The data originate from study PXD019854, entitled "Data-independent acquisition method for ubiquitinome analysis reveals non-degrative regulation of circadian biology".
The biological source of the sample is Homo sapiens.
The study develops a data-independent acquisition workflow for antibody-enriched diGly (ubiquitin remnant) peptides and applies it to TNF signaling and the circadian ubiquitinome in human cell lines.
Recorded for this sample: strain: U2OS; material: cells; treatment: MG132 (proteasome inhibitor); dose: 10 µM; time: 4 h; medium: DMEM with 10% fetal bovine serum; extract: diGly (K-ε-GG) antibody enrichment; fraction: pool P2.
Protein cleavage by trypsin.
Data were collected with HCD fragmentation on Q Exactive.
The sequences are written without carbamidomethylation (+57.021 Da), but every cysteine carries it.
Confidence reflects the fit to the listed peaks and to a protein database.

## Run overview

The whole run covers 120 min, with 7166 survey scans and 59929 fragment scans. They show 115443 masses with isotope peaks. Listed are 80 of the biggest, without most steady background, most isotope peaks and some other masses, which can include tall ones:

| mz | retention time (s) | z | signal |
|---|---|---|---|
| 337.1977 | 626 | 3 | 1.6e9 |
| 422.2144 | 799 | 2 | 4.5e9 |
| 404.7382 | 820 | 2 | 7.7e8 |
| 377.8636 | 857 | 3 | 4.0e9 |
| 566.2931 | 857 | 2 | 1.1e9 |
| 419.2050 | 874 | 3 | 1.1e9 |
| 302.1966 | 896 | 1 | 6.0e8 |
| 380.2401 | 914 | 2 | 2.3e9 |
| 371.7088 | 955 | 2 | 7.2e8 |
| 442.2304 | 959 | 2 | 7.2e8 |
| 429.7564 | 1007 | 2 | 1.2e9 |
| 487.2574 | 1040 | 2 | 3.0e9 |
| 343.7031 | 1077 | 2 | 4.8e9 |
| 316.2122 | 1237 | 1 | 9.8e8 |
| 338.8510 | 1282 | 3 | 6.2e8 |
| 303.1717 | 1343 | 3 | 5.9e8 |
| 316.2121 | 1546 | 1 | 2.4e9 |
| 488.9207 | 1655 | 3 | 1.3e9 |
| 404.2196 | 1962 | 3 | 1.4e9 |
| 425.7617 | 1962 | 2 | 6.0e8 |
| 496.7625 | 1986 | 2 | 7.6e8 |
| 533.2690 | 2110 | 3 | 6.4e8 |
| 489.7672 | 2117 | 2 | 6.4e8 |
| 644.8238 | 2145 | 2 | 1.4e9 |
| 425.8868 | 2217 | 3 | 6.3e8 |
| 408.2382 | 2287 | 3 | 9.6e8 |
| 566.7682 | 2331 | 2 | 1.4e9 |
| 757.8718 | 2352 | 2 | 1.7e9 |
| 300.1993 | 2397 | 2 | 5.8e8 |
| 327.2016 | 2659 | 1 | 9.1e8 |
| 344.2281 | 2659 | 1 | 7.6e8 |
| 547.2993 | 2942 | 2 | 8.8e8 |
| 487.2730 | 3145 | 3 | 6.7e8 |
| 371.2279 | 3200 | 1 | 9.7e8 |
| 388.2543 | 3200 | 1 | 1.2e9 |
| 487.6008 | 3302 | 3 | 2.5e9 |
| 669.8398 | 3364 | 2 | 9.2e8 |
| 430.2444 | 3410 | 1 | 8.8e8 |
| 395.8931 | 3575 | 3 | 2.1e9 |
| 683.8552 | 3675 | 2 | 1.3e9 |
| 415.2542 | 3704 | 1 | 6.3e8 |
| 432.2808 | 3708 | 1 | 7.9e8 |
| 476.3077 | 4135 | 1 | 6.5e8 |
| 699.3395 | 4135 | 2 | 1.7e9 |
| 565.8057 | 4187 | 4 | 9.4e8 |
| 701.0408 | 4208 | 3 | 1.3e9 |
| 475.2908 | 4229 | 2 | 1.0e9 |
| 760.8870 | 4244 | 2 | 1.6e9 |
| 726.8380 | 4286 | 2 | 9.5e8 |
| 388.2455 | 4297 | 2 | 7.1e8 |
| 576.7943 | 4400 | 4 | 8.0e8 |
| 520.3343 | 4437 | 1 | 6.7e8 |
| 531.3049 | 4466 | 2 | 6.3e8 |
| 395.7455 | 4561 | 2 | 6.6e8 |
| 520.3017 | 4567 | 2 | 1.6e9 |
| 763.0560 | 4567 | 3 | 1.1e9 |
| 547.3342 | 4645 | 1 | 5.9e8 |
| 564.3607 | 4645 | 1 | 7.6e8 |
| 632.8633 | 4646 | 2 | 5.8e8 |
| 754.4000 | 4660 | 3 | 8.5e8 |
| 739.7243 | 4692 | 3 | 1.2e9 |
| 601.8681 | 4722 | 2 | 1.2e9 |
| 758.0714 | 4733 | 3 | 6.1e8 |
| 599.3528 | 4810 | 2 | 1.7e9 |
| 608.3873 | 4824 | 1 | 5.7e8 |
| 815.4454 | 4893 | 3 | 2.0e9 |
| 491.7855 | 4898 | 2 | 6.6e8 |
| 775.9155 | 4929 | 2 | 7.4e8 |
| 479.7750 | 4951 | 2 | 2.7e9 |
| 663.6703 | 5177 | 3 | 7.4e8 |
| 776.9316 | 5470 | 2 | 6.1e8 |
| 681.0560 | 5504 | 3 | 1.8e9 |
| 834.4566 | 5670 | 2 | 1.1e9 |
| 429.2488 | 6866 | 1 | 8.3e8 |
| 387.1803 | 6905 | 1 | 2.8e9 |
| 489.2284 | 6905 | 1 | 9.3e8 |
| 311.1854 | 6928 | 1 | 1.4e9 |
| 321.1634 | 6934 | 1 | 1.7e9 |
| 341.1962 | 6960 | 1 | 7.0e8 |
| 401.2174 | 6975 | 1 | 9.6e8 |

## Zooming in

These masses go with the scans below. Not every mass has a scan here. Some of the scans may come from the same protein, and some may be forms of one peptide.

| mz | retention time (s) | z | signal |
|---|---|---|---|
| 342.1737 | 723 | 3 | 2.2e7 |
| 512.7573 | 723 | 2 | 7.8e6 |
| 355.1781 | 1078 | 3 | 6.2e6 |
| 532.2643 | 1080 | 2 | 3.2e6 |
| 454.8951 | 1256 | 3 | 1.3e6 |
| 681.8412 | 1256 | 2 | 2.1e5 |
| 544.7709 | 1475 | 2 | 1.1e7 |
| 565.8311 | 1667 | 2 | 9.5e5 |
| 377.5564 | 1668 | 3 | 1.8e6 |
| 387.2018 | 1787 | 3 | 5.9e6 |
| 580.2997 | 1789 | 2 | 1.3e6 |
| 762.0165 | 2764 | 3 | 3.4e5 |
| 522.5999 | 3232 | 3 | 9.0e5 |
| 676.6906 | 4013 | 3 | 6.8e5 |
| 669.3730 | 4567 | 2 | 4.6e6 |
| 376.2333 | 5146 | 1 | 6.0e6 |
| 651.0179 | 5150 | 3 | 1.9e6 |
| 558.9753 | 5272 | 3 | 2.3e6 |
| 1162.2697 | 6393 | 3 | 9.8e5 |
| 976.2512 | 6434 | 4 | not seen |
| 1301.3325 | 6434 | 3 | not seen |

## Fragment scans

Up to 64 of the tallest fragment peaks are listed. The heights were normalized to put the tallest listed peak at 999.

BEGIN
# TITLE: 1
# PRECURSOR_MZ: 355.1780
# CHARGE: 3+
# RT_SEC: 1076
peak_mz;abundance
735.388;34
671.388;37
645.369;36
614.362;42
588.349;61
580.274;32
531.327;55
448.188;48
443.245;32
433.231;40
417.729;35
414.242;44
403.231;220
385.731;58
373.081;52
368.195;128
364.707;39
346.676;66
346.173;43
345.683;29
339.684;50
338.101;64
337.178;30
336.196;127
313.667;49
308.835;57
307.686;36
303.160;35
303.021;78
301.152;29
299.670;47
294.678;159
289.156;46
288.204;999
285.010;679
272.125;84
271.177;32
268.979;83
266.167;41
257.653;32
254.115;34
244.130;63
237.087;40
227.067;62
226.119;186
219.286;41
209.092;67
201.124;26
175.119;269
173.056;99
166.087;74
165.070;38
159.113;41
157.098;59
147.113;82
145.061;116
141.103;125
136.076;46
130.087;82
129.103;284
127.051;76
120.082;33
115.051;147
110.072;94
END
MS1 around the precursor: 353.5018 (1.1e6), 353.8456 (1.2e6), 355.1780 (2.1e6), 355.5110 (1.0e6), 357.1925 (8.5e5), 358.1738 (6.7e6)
Ions assigned: 175.119 y_1, 288.204 y_2, 403.231 y_3, 645.369 y_4, 173.056 b_2, 272.125 b_3, 271.177 y_2-17, 254.115 b_3-18, 145.061 a_2, 244.130 a_3
ID: DGVM[Oxidation]K[GG]DIR, very strong
Source protein: BRISC complex subunit Abraxas 2 (ABRAXAS2, Q15018)

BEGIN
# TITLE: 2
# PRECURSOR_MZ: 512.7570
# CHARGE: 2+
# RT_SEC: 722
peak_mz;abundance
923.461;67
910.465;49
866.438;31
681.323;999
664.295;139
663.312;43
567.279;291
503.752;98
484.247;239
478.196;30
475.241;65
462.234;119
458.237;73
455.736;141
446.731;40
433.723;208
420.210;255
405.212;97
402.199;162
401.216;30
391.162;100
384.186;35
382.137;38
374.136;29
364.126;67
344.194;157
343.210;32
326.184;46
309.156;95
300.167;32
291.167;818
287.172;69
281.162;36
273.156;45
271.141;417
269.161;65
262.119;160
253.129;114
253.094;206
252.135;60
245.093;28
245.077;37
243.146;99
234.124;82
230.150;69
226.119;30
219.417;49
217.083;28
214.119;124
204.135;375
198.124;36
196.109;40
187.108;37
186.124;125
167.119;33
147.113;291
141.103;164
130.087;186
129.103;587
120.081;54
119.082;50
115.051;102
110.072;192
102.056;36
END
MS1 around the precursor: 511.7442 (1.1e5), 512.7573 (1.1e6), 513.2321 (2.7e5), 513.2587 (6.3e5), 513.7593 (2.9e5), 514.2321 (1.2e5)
Ions assigned: 147.113 y_1, 204.135 y_2, 291.167 y_3, 420.210 y_4, 567.279 y_5, 681.323 y_6, 923.461 y_7, 462.234 y_7^2, 344.194 b_2, 458.237 b_3, 129.103 y_1-18, 130.087 y_1-17, 186.124 y_2-18, 187.108 y_2-17, 273.156 y_3-18, 402.199 y_4-18, 663.312 y_6-18, 664.295 y_6-17, 326.184 b_2-18, 503.752 prec-18^2, 217.083 internal ES, 234.124 internal NF-28, 262.119 internal NF, 391.162 internal NFE, 478.196 internal NFES, 102.056 immonium E, 120.081 immonium F
ID: TK[GG]NFESGK, very strong
Source protein: Synaptosomal-associated protein 23 (SNAP23, O00161)

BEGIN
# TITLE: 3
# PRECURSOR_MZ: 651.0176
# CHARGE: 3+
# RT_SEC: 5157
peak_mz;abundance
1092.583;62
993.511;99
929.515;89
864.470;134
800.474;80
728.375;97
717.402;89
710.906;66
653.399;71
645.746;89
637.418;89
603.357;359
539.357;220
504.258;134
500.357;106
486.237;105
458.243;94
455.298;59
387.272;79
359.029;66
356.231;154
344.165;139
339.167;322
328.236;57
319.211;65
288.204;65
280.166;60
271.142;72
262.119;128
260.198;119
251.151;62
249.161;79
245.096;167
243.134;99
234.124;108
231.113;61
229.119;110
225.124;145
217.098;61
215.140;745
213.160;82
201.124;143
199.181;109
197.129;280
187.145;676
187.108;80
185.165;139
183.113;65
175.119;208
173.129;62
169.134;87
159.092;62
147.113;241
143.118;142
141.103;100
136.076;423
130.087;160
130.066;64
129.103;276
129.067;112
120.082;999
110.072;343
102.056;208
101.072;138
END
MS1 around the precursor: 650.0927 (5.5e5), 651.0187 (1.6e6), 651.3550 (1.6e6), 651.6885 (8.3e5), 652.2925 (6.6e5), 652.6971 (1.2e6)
Ions assigned: 147.113 y_1, 260.198 y_2, 603.357 y_5, 717.402 y_6, 864.470 y_7, 993.511 y_8, 1092.583 y_9, 243.134 b_2, 129.103 y_1-18, 130.087 y_1-17, 539.357 y_5-64, 653.399 y_6-64, 800.474 y_7-64, 929.515 y_8-64, 225.124 b_2-18, 339.167 b_3-18, 486.237 b_4-18, 728.375 b_5-18, 102.056 a_1, 215.140 a_2, 344.165 internal PM[Oxidation]V, 455.298 internal K[GG]IV, 504.258 internal NFK[GG], 120.082 immonium F
ID: EINFK[GG]IVEFNPM[Oxidation]VLK, very strong
Source protein: Glycosyltransferase 8 domain-containing protein 2 (GLT8D2, Q9H1C3)

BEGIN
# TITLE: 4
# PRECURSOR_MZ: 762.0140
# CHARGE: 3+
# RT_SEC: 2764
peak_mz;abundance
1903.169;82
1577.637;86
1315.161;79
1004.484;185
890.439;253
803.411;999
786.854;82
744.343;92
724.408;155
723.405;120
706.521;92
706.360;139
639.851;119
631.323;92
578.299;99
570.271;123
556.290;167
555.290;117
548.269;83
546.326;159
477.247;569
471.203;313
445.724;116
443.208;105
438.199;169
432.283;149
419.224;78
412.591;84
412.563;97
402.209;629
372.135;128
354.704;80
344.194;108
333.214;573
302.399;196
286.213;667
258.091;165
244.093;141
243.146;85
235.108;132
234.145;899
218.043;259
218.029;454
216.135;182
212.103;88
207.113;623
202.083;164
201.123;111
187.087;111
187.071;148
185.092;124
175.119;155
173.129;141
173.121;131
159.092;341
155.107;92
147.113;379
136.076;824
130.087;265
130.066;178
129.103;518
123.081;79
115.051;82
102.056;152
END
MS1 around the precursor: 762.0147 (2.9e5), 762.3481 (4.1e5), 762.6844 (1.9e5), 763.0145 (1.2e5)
Ions assigned: 147.113 y_1, 234.145 y_2, 333.214 y_3, 432.283 y_4, 546.326 y_5, 706.360 y_6, 803.411 y_7, 402.209 y_7^2, 890.439 y_8, 445.724 y_8^2, 1004.484 y_9, 235.108 b_2, 477.247 b_3, 578.299 b_4, 129.103 y_1-18, 130.087 y_1-17, 216.135 y_2-18, 207.113 a_2, 115.051 internal GG, 185.092 internal SP, 187.071 internal GE, 202.083 internal NS, 244.093 internal EN, 258.091 internal PC, 344.194 internal K[GG]T, 372.135 internal PCN, 471.203 internal PCNV, 570.271 internal PCNVV, 631.323 internal K[GG]TTW, 102.056 immonium E, 136.076 immonium Y, 159.092 immonium W
ID: AYK[GG]TTWGDGGENSPCNVVSK, very strong
Source protein: Synaptosomal-associated protein 23 (SNAP23, O00161)

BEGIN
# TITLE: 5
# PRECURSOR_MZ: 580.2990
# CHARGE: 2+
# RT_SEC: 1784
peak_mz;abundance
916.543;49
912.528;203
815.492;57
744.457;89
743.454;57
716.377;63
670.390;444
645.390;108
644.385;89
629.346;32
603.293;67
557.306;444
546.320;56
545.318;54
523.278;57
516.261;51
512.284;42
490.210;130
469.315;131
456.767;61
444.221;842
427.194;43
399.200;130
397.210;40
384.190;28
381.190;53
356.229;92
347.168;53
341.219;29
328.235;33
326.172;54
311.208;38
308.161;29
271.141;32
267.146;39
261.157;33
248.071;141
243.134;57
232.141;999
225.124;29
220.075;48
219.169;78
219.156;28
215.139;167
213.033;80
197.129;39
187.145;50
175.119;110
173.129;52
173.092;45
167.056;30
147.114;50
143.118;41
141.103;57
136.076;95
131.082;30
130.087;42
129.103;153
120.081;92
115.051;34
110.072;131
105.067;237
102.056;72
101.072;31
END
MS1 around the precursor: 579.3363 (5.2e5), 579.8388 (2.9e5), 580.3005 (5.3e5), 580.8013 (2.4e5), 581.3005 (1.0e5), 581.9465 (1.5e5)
Ions assigned: 175.119 y_1, 232.141 y_2, 347.168 y_3, 444.221 y_4, 557.306 y_5, 670.390 y_6, 912.528 y_7, 456.767 y_7^2, 248.071 b_2, 490.210 b_3, 603.293 b_4, 716.377 b_5, 427.194 y_4-17, 220.075 a_2, 326.172 internal LPD, 328.235 internal K[GG]L-28, 356.229 internal K[GG]L, 469.315 internal K[GG]LL, 516.261 internal CK[GG]L, 629.346 internal CK[GG]LL
ID: SCK[GG]LLPDGR, very strong
Source protein: Transducin-like enhancer protein 2 (TLE2, Q04725) (or a close relative)

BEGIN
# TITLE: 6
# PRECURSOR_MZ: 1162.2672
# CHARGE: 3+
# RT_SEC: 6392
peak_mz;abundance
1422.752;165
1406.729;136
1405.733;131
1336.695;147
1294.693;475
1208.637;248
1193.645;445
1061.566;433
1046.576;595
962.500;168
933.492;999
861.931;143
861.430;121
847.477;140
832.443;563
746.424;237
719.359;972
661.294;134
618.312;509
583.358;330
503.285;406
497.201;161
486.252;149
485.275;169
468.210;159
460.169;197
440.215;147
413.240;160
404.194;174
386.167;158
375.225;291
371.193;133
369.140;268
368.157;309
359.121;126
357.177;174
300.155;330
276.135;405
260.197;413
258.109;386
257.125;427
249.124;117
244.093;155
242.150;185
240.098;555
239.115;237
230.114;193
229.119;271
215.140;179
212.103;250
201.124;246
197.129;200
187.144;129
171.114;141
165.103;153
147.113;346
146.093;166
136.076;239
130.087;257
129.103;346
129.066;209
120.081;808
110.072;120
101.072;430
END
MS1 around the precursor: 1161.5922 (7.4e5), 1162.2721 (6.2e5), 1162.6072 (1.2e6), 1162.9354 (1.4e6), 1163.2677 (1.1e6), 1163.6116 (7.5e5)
Ions assigned: 147.113 y_1, 260.197 y_2, 375.225 y_3, 503.285 y_4, 618.312 y_5, 719.359 y_6, 832.443 y_7, 933.492 y_8, 1046.576 y_9, 1193.645 y_10, 1294.693 y_11, 1422.752 y_12, 171.114 b_2, 583.358 b_5, 746.424 b_6, 847.477 b_7, 962.500 b_8, 1061.566 b_9, 1208.637 b_10, 1336.695 b_11, 861.430 b_14^2, 129.103 y_1-18, 130.087 y_1-17, 485.275 y_4-18, 1405.733 y_12-17, 187.144 internal LT-28, 197.129 internal LT-18, 201.124 internal ID-28, 212.103 internal QT-18, 215.140 internal LT, 229.119 internal ID, 230.114 internal QT, 240.098 internal QE-18, 242.150 internal LQ, 244.093 internal DQ, 249.124 internal TF, 257.125 internal QQ, 258.109 internal QE, 276.135 internal FQ, 357.177 internal DLQ, 359.121 internal DQD, 368.157 internal QQE-18, 371.193 internal QEI, 386.167 internal QQE, 404.194 internal FQQ, 460.169 internal TDQD, 101.072 immonium Q, 120.081 immonium F, 136.076 immonium Y, 861.931 b_14^2 isotope, 1406.729 y_12-17 isotope
ID: LGLGK[GG]YTDVFQQQEIDLQTFLTLTDQDLK, very strong
Source protein: Protein bicaudal C homolog 1 (BICC1, Q9H694)

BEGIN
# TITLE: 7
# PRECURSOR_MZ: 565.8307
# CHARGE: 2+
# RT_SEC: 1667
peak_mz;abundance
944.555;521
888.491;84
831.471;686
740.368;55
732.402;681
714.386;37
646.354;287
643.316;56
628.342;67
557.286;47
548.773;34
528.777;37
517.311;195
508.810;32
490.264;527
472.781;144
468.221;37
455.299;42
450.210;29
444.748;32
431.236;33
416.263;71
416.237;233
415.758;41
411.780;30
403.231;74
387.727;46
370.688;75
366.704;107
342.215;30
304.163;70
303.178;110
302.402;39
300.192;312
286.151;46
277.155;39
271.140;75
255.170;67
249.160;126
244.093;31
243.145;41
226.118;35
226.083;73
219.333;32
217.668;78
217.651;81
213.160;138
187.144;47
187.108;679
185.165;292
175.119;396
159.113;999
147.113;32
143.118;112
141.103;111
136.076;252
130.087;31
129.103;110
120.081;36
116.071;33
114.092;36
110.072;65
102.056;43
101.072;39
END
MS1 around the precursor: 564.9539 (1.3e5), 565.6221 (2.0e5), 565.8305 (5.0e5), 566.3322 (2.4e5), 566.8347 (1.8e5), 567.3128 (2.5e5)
Ions assigned: 175.119 y_1, 304.163 y_2, 403.231 y_3, 490.264 y_4, 732.402 y_5, 366.704 y_5^2, 831.471 y_6, 416.237 y_6^2, 944.555 y_7, 472.781 y_7^2, 187.108 b_2, 300.192 b_3, 286.151 y_2-18, 714.386 y_5-18, 159.113 a_2, 185.165 internal VI-28, 213.160 internal VI, 342.215 internal VK[GG], 455.299 internal IVK[GG], 102.056 immonium E
ID: SVIVK[GG]SVER, very strong
Source protein: Protein bicaudal C homolog 1 (BICC1, Q9H694)

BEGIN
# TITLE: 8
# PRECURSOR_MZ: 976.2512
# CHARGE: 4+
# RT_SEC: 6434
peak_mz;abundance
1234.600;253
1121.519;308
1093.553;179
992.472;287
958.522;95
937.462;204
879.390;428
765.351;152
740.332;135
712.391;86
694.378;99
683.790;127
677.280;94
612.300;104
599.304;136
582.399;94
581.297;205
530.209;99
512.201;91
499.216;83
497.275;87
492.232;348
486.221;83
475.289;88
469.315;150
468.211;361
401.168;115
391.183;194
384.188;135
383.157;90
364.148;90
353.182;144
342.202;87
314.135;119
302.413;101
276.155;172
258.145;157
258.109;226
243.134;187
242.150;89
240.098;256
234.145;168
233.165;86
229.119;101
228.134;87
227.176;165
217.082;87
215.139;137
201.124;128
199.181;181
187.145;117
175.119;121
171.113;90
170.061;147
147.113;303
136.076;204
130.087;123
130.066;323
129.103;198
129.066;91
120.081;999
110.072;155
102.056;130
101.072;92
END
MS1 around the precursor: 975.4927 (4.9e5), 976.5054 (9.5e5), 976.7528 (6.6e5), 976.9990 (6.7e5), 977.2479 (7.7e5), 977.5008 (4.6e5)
Ions assigned: 147.113 y_1, 276.155 y_2, 391.183 y_3, 492.232 y_4, 765.351 y_6, 879.390 y_7, 992.472 y_8, 1121.519 y_9, 1234.600 y_10, 258.109 b_2, 486.221 b_4, 599.304 b_5, 712.391 b_6, 129.103 y_1-18, 130.087 y_1-17, 258.145 y_2-18, 240.098 b_2-18, 353.182 b_3-18, 468.211 b_4-18, 581.297 b_5-18, 694.378 b_6-18, 102.056 a_1, 187.145 internal LT-28, 199.181 internal II-28, 201.124 internal IS, 215.139 internal LT, 217.082 internal TD, 227.176 internal II, 228.134 internal LN, 229.119 internal LD, 242.150 internal QL, 243.134 internal IE, 314.135 internal PTD, 342.202 internal LDI, 364.148 internal SEF, 384.188 internal PSAQ, 401.168 internal SPTD, 469.315 internal IIK[GG], 497.275 internal PSAQI, 530.209 internal PTDSE, 582.399 internal IIK[GG]I, 677.280 internal PTDSEF, 101.072 immonium Q, 120.081 immonium F
ID: EQLDIIK[GG]IIDPSAQISPTDSEFIIELNCLTDEK, strong
Source protein: Protein FAM199X (FAM199X, Q6PEV8)

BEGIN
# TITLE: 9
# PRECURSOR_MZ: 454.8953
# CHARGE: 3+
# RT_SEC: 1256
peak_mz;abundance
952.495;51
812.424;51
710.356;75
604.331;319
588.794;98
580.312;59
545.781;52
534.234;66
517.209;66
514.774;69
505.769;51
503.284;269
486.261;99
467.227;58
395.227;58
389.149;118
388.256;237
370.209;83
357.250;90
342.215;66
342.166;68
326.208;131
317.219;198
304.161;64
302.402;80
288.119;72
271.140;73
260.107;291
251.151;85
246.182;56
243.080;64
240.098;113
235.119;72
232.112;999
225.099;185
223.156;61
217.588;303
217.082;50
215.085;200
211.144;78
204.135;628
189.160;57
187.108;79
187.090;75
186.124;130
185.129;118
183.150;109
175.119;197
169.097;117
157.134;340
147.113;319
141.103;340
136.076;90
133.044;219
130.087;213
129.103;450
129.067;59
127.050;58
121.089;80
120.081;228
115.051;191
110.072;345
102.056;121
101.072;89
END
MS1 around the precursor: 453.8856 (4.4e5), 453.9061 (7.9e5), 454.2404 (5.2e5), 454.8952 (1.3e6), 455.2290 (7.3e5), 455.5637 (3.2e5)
Ions assigned: 147.113 y_1, 204.135 y_2, 317.219 y_3, 388.256 y_4, 503.284 y_5, 604.331 y_6, 260.107 b_2, 389.149 b_3, 517.209 b_4, 129.103 y_1-18, 130.087 y_1-17, 186.124 y_2-18, 187.108 y_2-17, 486.261 y_5-17, 133.044 a_1, 232.112 a_2, 157.134 internal AL-28, 185.129 internal AL, 217.082 internal TD, 288.119 internal TDA, 101.072 immonium Q, 102.056 immonium E
ID: CVEQK[GG]TDALGK, very strong
Source protein: ATP synthase mitochondrial F1 complex assembly factor 1 (ATPAF1, Q5TC12)

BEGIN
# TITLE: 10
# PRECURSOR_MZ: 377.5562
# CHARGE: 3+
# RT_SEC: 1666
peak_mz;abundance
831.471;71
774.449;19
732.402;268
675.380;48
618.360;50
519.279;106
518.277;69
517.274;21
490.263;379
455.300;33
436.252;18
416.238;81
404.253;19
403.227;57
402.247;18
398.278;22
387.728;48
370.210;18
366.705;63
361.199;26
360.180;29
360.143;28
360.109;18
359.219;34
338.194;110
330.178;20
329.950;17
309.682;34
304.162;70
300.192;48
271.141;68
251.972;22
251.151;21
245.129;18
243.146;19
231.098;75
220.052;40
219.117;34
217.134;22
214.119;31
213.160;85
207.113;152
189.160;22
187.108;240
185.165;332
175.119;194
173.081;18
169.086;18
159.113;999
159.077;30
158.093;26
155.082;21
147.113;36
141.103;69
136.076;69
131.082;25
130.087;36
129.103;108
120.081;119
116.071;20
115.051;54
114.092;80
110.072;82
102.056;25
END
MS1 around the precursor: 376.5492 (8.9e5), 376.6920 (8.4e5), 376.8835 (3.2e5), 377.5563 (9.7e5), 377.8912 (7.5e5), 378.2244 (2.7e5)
Same neutral mass as scan 7, in a different charge state and at about the same time. The peaks in common include that scan's y_1, y_2, y_3, y_4, y_5, y_5^2, y_6 and y_6^2.
Ions assigned: 175.119 y_1, 304.162 y_2, 403.227 y_3, 490.263 y_4, 732.402 y_5, 366.705 y_5^2, 831.471 y_6, 416.238 y_6^2, 187.108 b_2, 300.192 b_3, 158.093 y_1-17, 159.113 a_2, 185.165 internal VI-28, 213.160 internal VI, 330.178 internal K[GG]S, 455.300 internal IVK[GG], 102.056 immonium E
ID: SVIVK[GG]SVER, very strong
Source protein: Protein bicaudal C homolog 1 (BICC1, Q9H694)

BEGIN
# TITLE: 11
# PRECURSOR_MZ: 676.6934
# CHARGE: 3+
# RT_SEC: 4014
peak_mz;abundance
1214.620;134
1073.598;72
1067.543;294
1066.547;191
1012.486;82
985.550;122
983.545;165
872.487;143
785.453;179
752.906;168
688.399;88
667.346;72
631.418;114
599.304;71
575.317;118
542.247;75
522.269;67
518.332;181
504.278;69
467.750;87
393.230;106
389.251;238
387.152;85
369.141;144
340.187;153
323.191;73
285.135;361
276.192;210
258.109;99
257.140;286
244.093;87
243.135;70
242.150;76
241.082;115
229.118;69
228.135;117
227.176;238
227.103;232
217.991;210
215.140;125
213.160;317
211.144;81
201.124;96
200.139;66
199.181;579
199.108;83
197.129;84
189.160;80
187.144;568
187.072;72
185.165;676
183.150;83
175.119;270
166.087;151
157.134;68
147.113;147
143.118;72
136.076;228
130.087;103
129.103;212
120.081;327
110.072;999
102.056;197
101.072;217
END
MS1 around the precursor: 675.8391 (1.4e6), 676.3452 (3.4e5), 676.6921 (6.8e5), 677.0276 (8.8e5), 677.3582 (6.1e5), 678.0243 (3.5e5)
Ions assigned: 147.113 y_1, 389.251 y_2, 504.278 y_3, 575.317 y_4, 688.399 y_5, 785.453 y_6, 393.230 y_6^2, 872.487 y_7, 227.176 b_2, 129.103 y_1-18, 130.087 y_1-17, 199.181 a_2, 102.056 immonium E
ID: LLSDPELSATESPLADK[GG]K, strong
Source protein: Protein bicaudal C homolog 1 (BICC1, Q9H694)

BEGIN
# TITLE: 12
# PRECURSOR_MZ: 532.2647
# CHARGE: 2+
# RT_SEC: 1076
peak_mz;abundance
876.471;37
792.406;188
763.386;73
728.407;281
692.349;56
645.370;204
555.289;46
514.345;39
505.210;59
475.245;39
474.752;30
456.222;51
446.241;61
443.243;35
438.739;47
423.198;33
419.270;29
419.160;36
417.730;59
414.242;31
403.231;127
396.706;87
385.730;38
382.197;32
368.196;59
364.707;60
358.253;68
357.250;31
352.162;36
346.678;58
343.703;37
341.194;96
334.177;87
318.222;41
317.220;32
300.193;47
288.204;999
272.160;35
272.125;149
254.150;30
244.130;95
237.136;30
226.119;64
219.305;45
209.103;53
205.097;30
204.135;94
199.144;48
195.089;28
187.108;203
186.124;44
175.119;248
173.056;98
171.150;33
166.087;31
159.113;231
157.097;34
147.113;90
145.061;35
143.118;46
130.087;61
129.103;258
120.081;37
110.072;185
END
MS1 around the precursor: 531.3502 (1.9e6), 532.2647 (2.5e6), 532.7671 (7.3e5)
The same neutral mass as scan 1, in a different charge state and at about the same time. Shared peaks include that scan's b_2, b_3, y_1, y_2, y_3 and y_4.
Ions assigned: 175.119 y_1, 288.204 y_2, 403.231 y_3, 645.370 y_4, 792.406 y_5, 396.706 y_5^2, 446.241 y_6^2, 474.752 y_7^2, 173.056 b_2, 272.125 b_3, 419.160 b_4, 728.407 y_5-64, 364.707 y_5-64^2, 414.242 y_6-64^2, 145.061 a_2, 244.130 a_3, 129.103 internal GV-28, 157.097 internal GV, 505.210 internal M[Oxidation]K[GG]D
ID: DGVM[Oxidation]K[GG]DIR, very strong
Source protein: BRISC complex subunit Abraxas 2 (ABRAXAS2, Q15018)

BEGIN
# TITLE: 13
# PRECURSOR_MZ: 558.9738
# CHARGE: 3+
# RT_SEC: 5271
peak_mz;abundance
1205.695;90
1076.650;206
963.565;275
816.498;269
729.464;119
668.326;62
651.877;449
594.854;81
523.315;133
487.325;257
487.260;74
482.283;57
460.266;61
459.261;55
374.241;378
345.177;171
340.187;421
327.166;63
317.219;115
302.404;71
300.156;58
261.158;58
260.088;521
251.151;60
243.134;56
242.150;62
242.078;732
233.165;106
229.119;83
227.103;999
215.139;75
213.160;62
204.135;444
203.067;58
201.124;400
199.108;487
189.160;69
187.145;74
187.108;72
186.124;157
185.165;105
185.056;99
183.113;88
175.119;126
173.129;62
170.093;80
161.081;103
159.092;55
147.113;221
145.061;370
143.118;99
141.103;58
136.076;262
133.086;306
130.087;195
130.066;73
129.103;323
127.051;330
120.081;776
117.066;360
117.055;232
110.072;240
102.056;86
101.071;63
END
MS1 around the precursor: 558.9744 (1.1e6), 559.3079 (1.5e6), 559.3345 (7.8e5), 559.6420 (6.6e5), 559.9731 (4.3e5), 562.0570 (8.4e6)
Ions assigned: 147.113 y_1, 204.135 y_2, 317.219 y_3, 374.241 y_4, 487.325 y_5, 729.464 y_6, 816.498 y_7, 963.565 y_8, 482.283 y_8^2, 1076.650 y_9, 1205.695 y_10, 651.877 y_11^2, 145.061 b_2, 260.088 b_3, 129.103 y_1-18, 130.087 y_1-17, 186.124 y_2-18, 187.108 y_2-17, 127.051 b_2-18, 242.078 b_3-18, 117.066 a_2, 185.056 internal SD-18, 199.108 internal PE-28, 201.124 internal DL-28, 203.067 internal SD, 215.139 internal EL-28, 227.103 internal PE, 229.119 internal DL, 233.165 internal LF-28, 243.134 internal EL, 261.158 internal LF, 340.187 internal LPE, 487.260 internal PELF, 102.056 immonium E, 120.081 immonium F
ID: GSDLPELFSK[GG]LGLGK, very strong
Source protein: Protein bicaudal C homolog 1 (BICC1, Q9H694)

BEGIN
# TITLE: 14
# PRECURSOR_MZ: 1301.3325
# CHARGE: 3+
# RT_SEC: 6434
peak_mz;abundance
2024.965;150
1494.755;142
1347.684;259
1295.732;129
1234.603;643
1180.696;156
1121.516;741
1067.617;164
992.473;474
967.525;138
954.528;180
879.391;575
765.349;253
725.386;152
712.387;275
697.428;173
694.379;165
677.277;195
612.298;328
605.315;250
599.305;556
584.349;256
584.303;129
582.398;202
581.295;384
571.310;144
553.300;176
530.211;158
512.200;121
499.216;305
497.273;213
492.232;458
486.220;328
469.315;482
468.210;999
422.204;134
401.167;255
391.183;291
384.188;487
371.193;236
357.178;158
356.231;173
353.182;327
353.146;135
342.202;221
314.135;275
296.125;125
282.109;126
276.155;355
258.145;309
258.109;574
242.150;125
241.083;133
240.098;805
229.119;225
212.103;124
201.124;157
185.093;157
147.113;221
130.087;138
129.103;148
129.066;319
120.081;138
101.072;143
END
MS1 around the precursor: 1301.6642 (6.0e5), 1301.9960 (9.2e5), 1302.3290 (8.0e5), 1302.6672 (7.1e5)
The same neutral mass as scan 8, in a different charge state and at about the same time. Recurring here: scan 8's y_2, y_3, y_4, y_6, y_7, y_8, y_9 and y_10.
Ions assigned: 147.113 y_1, 276.155 y_2, 391.183 y_3, 492.232 y_4, 605.315 y_5, 765.349 y_6, 879.391 y_7, 992.473 y_8, 1121.516 y_9, 1234.603 y_10, 1347.684 y_11, 1494.755 y_12, 258.109 b_2, 371.193 b_3, 486.220 b_4, 599.305 b_5, 712.387 b_6, 954.528 b_7, 1067.617 b_8, 1180.696 b_9, 1295.732 b_10, 129.103 y_1-18, 130.087 y_1-17, 258.145 y_2-18, 240.098 b_2-18, 241.083 b_2-17, 353.182 b_3-18, 468.210 b_4-18, 581.295 b_5-18, 694.379 b_6-18, 571.310 a_5, 185.093 internal PS, 201.124 internal IS, 229.119 internal LD, 242.150 internal QL, 296.125 internal PTD-18, 314.135 internal PTD, 342.202 internal LDI, 356.231 internal IK[GG], 357.178 internal QLD, 384.188 internal PSAQ, 401.167 internal SPTD, 469.315 internal IIK[GG], 497.273 internal PSAQI, 530.211 internal PTDSE, 582.398 internal IIK[GG]I, 584.303 internal PSAQIS, 677.277 internal PTDSEF, 101.072 immonium Q, 120.081 immonium F
ID: EQLDIIK[GG]IIDPSAQISPTDSEFIIELNCLTDEK, very strong
Source protein: Protein FAM199X (FAM199X, Q6PEV8)

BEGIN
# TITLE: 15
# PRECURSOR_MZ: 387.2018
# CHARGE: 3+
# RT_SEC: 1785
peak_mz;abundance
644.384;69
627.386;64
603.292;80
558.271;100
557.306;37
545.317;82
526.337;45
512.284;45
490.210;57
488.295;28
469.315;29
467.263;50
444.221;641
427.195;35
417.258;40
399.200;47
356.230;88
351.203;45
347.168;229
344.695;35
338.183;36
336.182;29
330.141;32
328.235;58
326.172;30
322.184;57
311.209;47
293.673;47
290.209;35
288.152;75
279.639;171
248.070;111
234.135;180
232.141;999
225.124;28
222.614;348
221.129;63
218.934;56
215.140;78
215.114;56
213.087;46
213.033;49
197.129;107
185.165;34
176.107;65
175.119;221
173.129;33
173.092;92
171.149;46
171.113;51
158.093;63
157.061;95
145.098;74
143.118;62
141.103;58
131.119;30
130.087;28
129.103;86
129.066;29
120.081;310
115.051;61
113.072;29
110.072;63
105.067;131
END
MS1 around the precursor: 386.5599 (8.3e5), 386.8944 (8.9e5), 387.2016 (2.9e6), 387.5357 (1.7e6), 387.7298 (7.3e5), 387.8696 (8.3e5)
Same neutral mass as scan 5, at another charge and at about the same time. Recurring here: that scan's b_2, b_3, b_4, y_1, y_2, y_3, y_4 and y_5.
Ions assigned: 175.119 y_1, 232.141 y_2, 347.168 y_3, 444.221 y_4, 222.614 y_4^2, 557.306 y_5, 248.070 b_2, 490.210 b_3, 603.292 b_4, 158.093 y_1-17, 215.114 y_2-17, 330.141 y_3-17, 427.195 y_4-17, 213.087 internal PD, 326.172 internal LPD, 328.235 internal K[GG]L-28, 356.230 internal K[GG]L, 469.315 internal K[GG]LL
ID: SCK[GG]LLPDGR, very strong
Source protein: Transducin-like enhancer protein 2 (TLE2, Q04725) (or a close relative)

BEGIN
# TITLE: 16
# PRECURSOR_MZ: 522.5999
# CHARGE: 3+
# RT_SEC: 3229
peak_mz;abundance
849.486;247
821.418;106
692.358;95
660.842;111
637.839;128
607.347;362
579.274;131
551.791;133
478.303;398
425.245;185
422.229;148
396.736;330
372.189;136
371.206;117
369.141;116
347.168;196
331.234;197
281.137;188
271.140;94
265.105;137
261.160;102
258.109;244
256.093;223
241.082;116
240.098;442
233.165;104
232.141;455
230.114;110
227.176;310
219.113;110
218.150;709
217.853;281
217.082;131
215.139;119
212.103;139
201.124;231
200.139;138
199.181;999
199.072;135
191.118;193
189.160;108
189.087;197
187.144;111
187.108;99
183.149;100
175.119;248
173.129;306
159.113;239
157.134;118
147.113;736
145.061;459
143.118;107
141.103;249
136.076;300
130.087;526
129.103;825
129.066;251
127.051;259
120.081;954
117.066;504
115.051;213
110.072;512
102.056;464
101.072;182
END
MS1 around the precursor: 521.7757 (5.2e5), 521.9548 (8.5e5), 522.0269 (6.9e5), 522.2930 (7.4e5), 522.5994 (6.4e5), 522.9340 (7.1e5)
Ions assigned: 147.113 y_1, 218.150 y_2, 331.234 y_3, 478.303 y_4, 607.347 y_5, 849.486 y_6, 425.245 y_6^2, 145.061 b_2, 129.103 y_1-18, 130.087 y_1-17, 200.139 y_2-18, 201.124 y_2-17, 637.839 y_10-18^2, 127.051 b_2-18, 256.093 b_3-18, 117.066 a_2, 101.072 immonium Q, 102.056 immonium E, 120.081 immonium F
ID: GSEQESVK[GG]EFLAK, very strong
Source protein: cAMP-dependent protein kinase catalytic subunit alpha (PRKACA, P17612)

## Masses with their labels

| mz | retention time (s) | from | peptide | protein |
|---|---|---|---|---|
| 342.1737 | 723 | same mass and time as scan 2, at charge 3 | TK[GG]NFESGK | SNAP23 |
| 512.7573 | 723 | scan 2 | TK[GG]NFESGK | SNAP23 |
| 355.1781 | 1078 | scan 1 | DGVM[Oxidation]K[GG]DIR | ABRAXAS2 |
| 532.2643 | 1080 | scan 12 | DGVM[Oxidation]K[GG]DIR | ABRAXAS2 |
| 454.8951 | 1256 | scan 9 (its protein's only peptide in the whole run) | CVEQK[GG]TDALGK | ATPAF1 (rests on one peptide) |
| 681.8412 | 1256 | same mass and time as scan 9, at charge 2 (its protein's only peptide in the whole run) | CVEQK[GG]TDALGK | ATPAF1 (rests on one peptide) |
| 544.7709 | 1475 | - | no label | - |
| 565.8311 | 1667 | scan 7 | SVIVK[GG]SVER | BICC1 |
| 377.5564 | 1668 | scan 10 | SVIVK[GG]SVER | BICC1 |
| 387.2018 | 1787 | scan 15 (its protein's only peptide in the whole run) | SCK[GG]LLPDGR | TLE2 (or a close relative) (rests on one peptide) |
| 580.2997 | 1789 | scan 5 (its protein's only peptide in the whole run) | SCK[GG]LLPDGR | TLE2 (or a close relative) (rests on one peptide) |
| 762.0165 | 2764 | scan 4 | AYK[GG]TTWGDGGENSPCNVVSK | SNAP23 |
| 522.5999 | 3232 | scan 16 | GSEQESVK[GG]EFLAK | PRKACA |
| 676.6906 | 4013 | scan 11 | LLSDPELSATESPLADK[GG]K | BICC1 |
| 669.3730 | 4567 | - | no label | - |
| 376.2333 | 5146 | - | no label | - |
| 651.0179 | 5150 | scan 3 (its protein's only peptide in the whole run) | EINFK[GG]IVEFNPM[Oxidation]VLK | GLT8D2 (rests on one peptide) |
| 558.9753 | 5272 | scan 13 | GSDLPELFSK[GG]LGLGK | BICC1 |
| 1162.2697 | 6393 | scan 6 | LGLGK[GG]YTDVFQQQEIDLQTFLTLTDQDLK | BICC1 |
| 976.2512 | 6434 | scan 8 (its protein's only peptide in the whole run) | EQLDIIK[GG]IIDPSAQISPTDSEFIIELNCLTDEK | FAM199X (rests on one peptide) |
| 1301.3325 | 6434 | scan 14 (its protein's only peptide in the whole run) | EQLDIIK[GG]IIDPSAQISPTDSEFIIELNCLTDEK | FAM199X (rests on one peptide) |

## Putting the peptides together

- Scans 2 and 4: 2 peptides of Synaptosomal-associated protein 23 (SNAP23, O00161). These scans cover residues 90-117 of its 211 residues.
- Scans 6, 7, 10, 11 and 13: 4 peptides of Protein bicaudal C homolog 1 (BICC1, Q9H694). These scans cover residues 394-402, 677-694 and 875-913 of its 974 residues.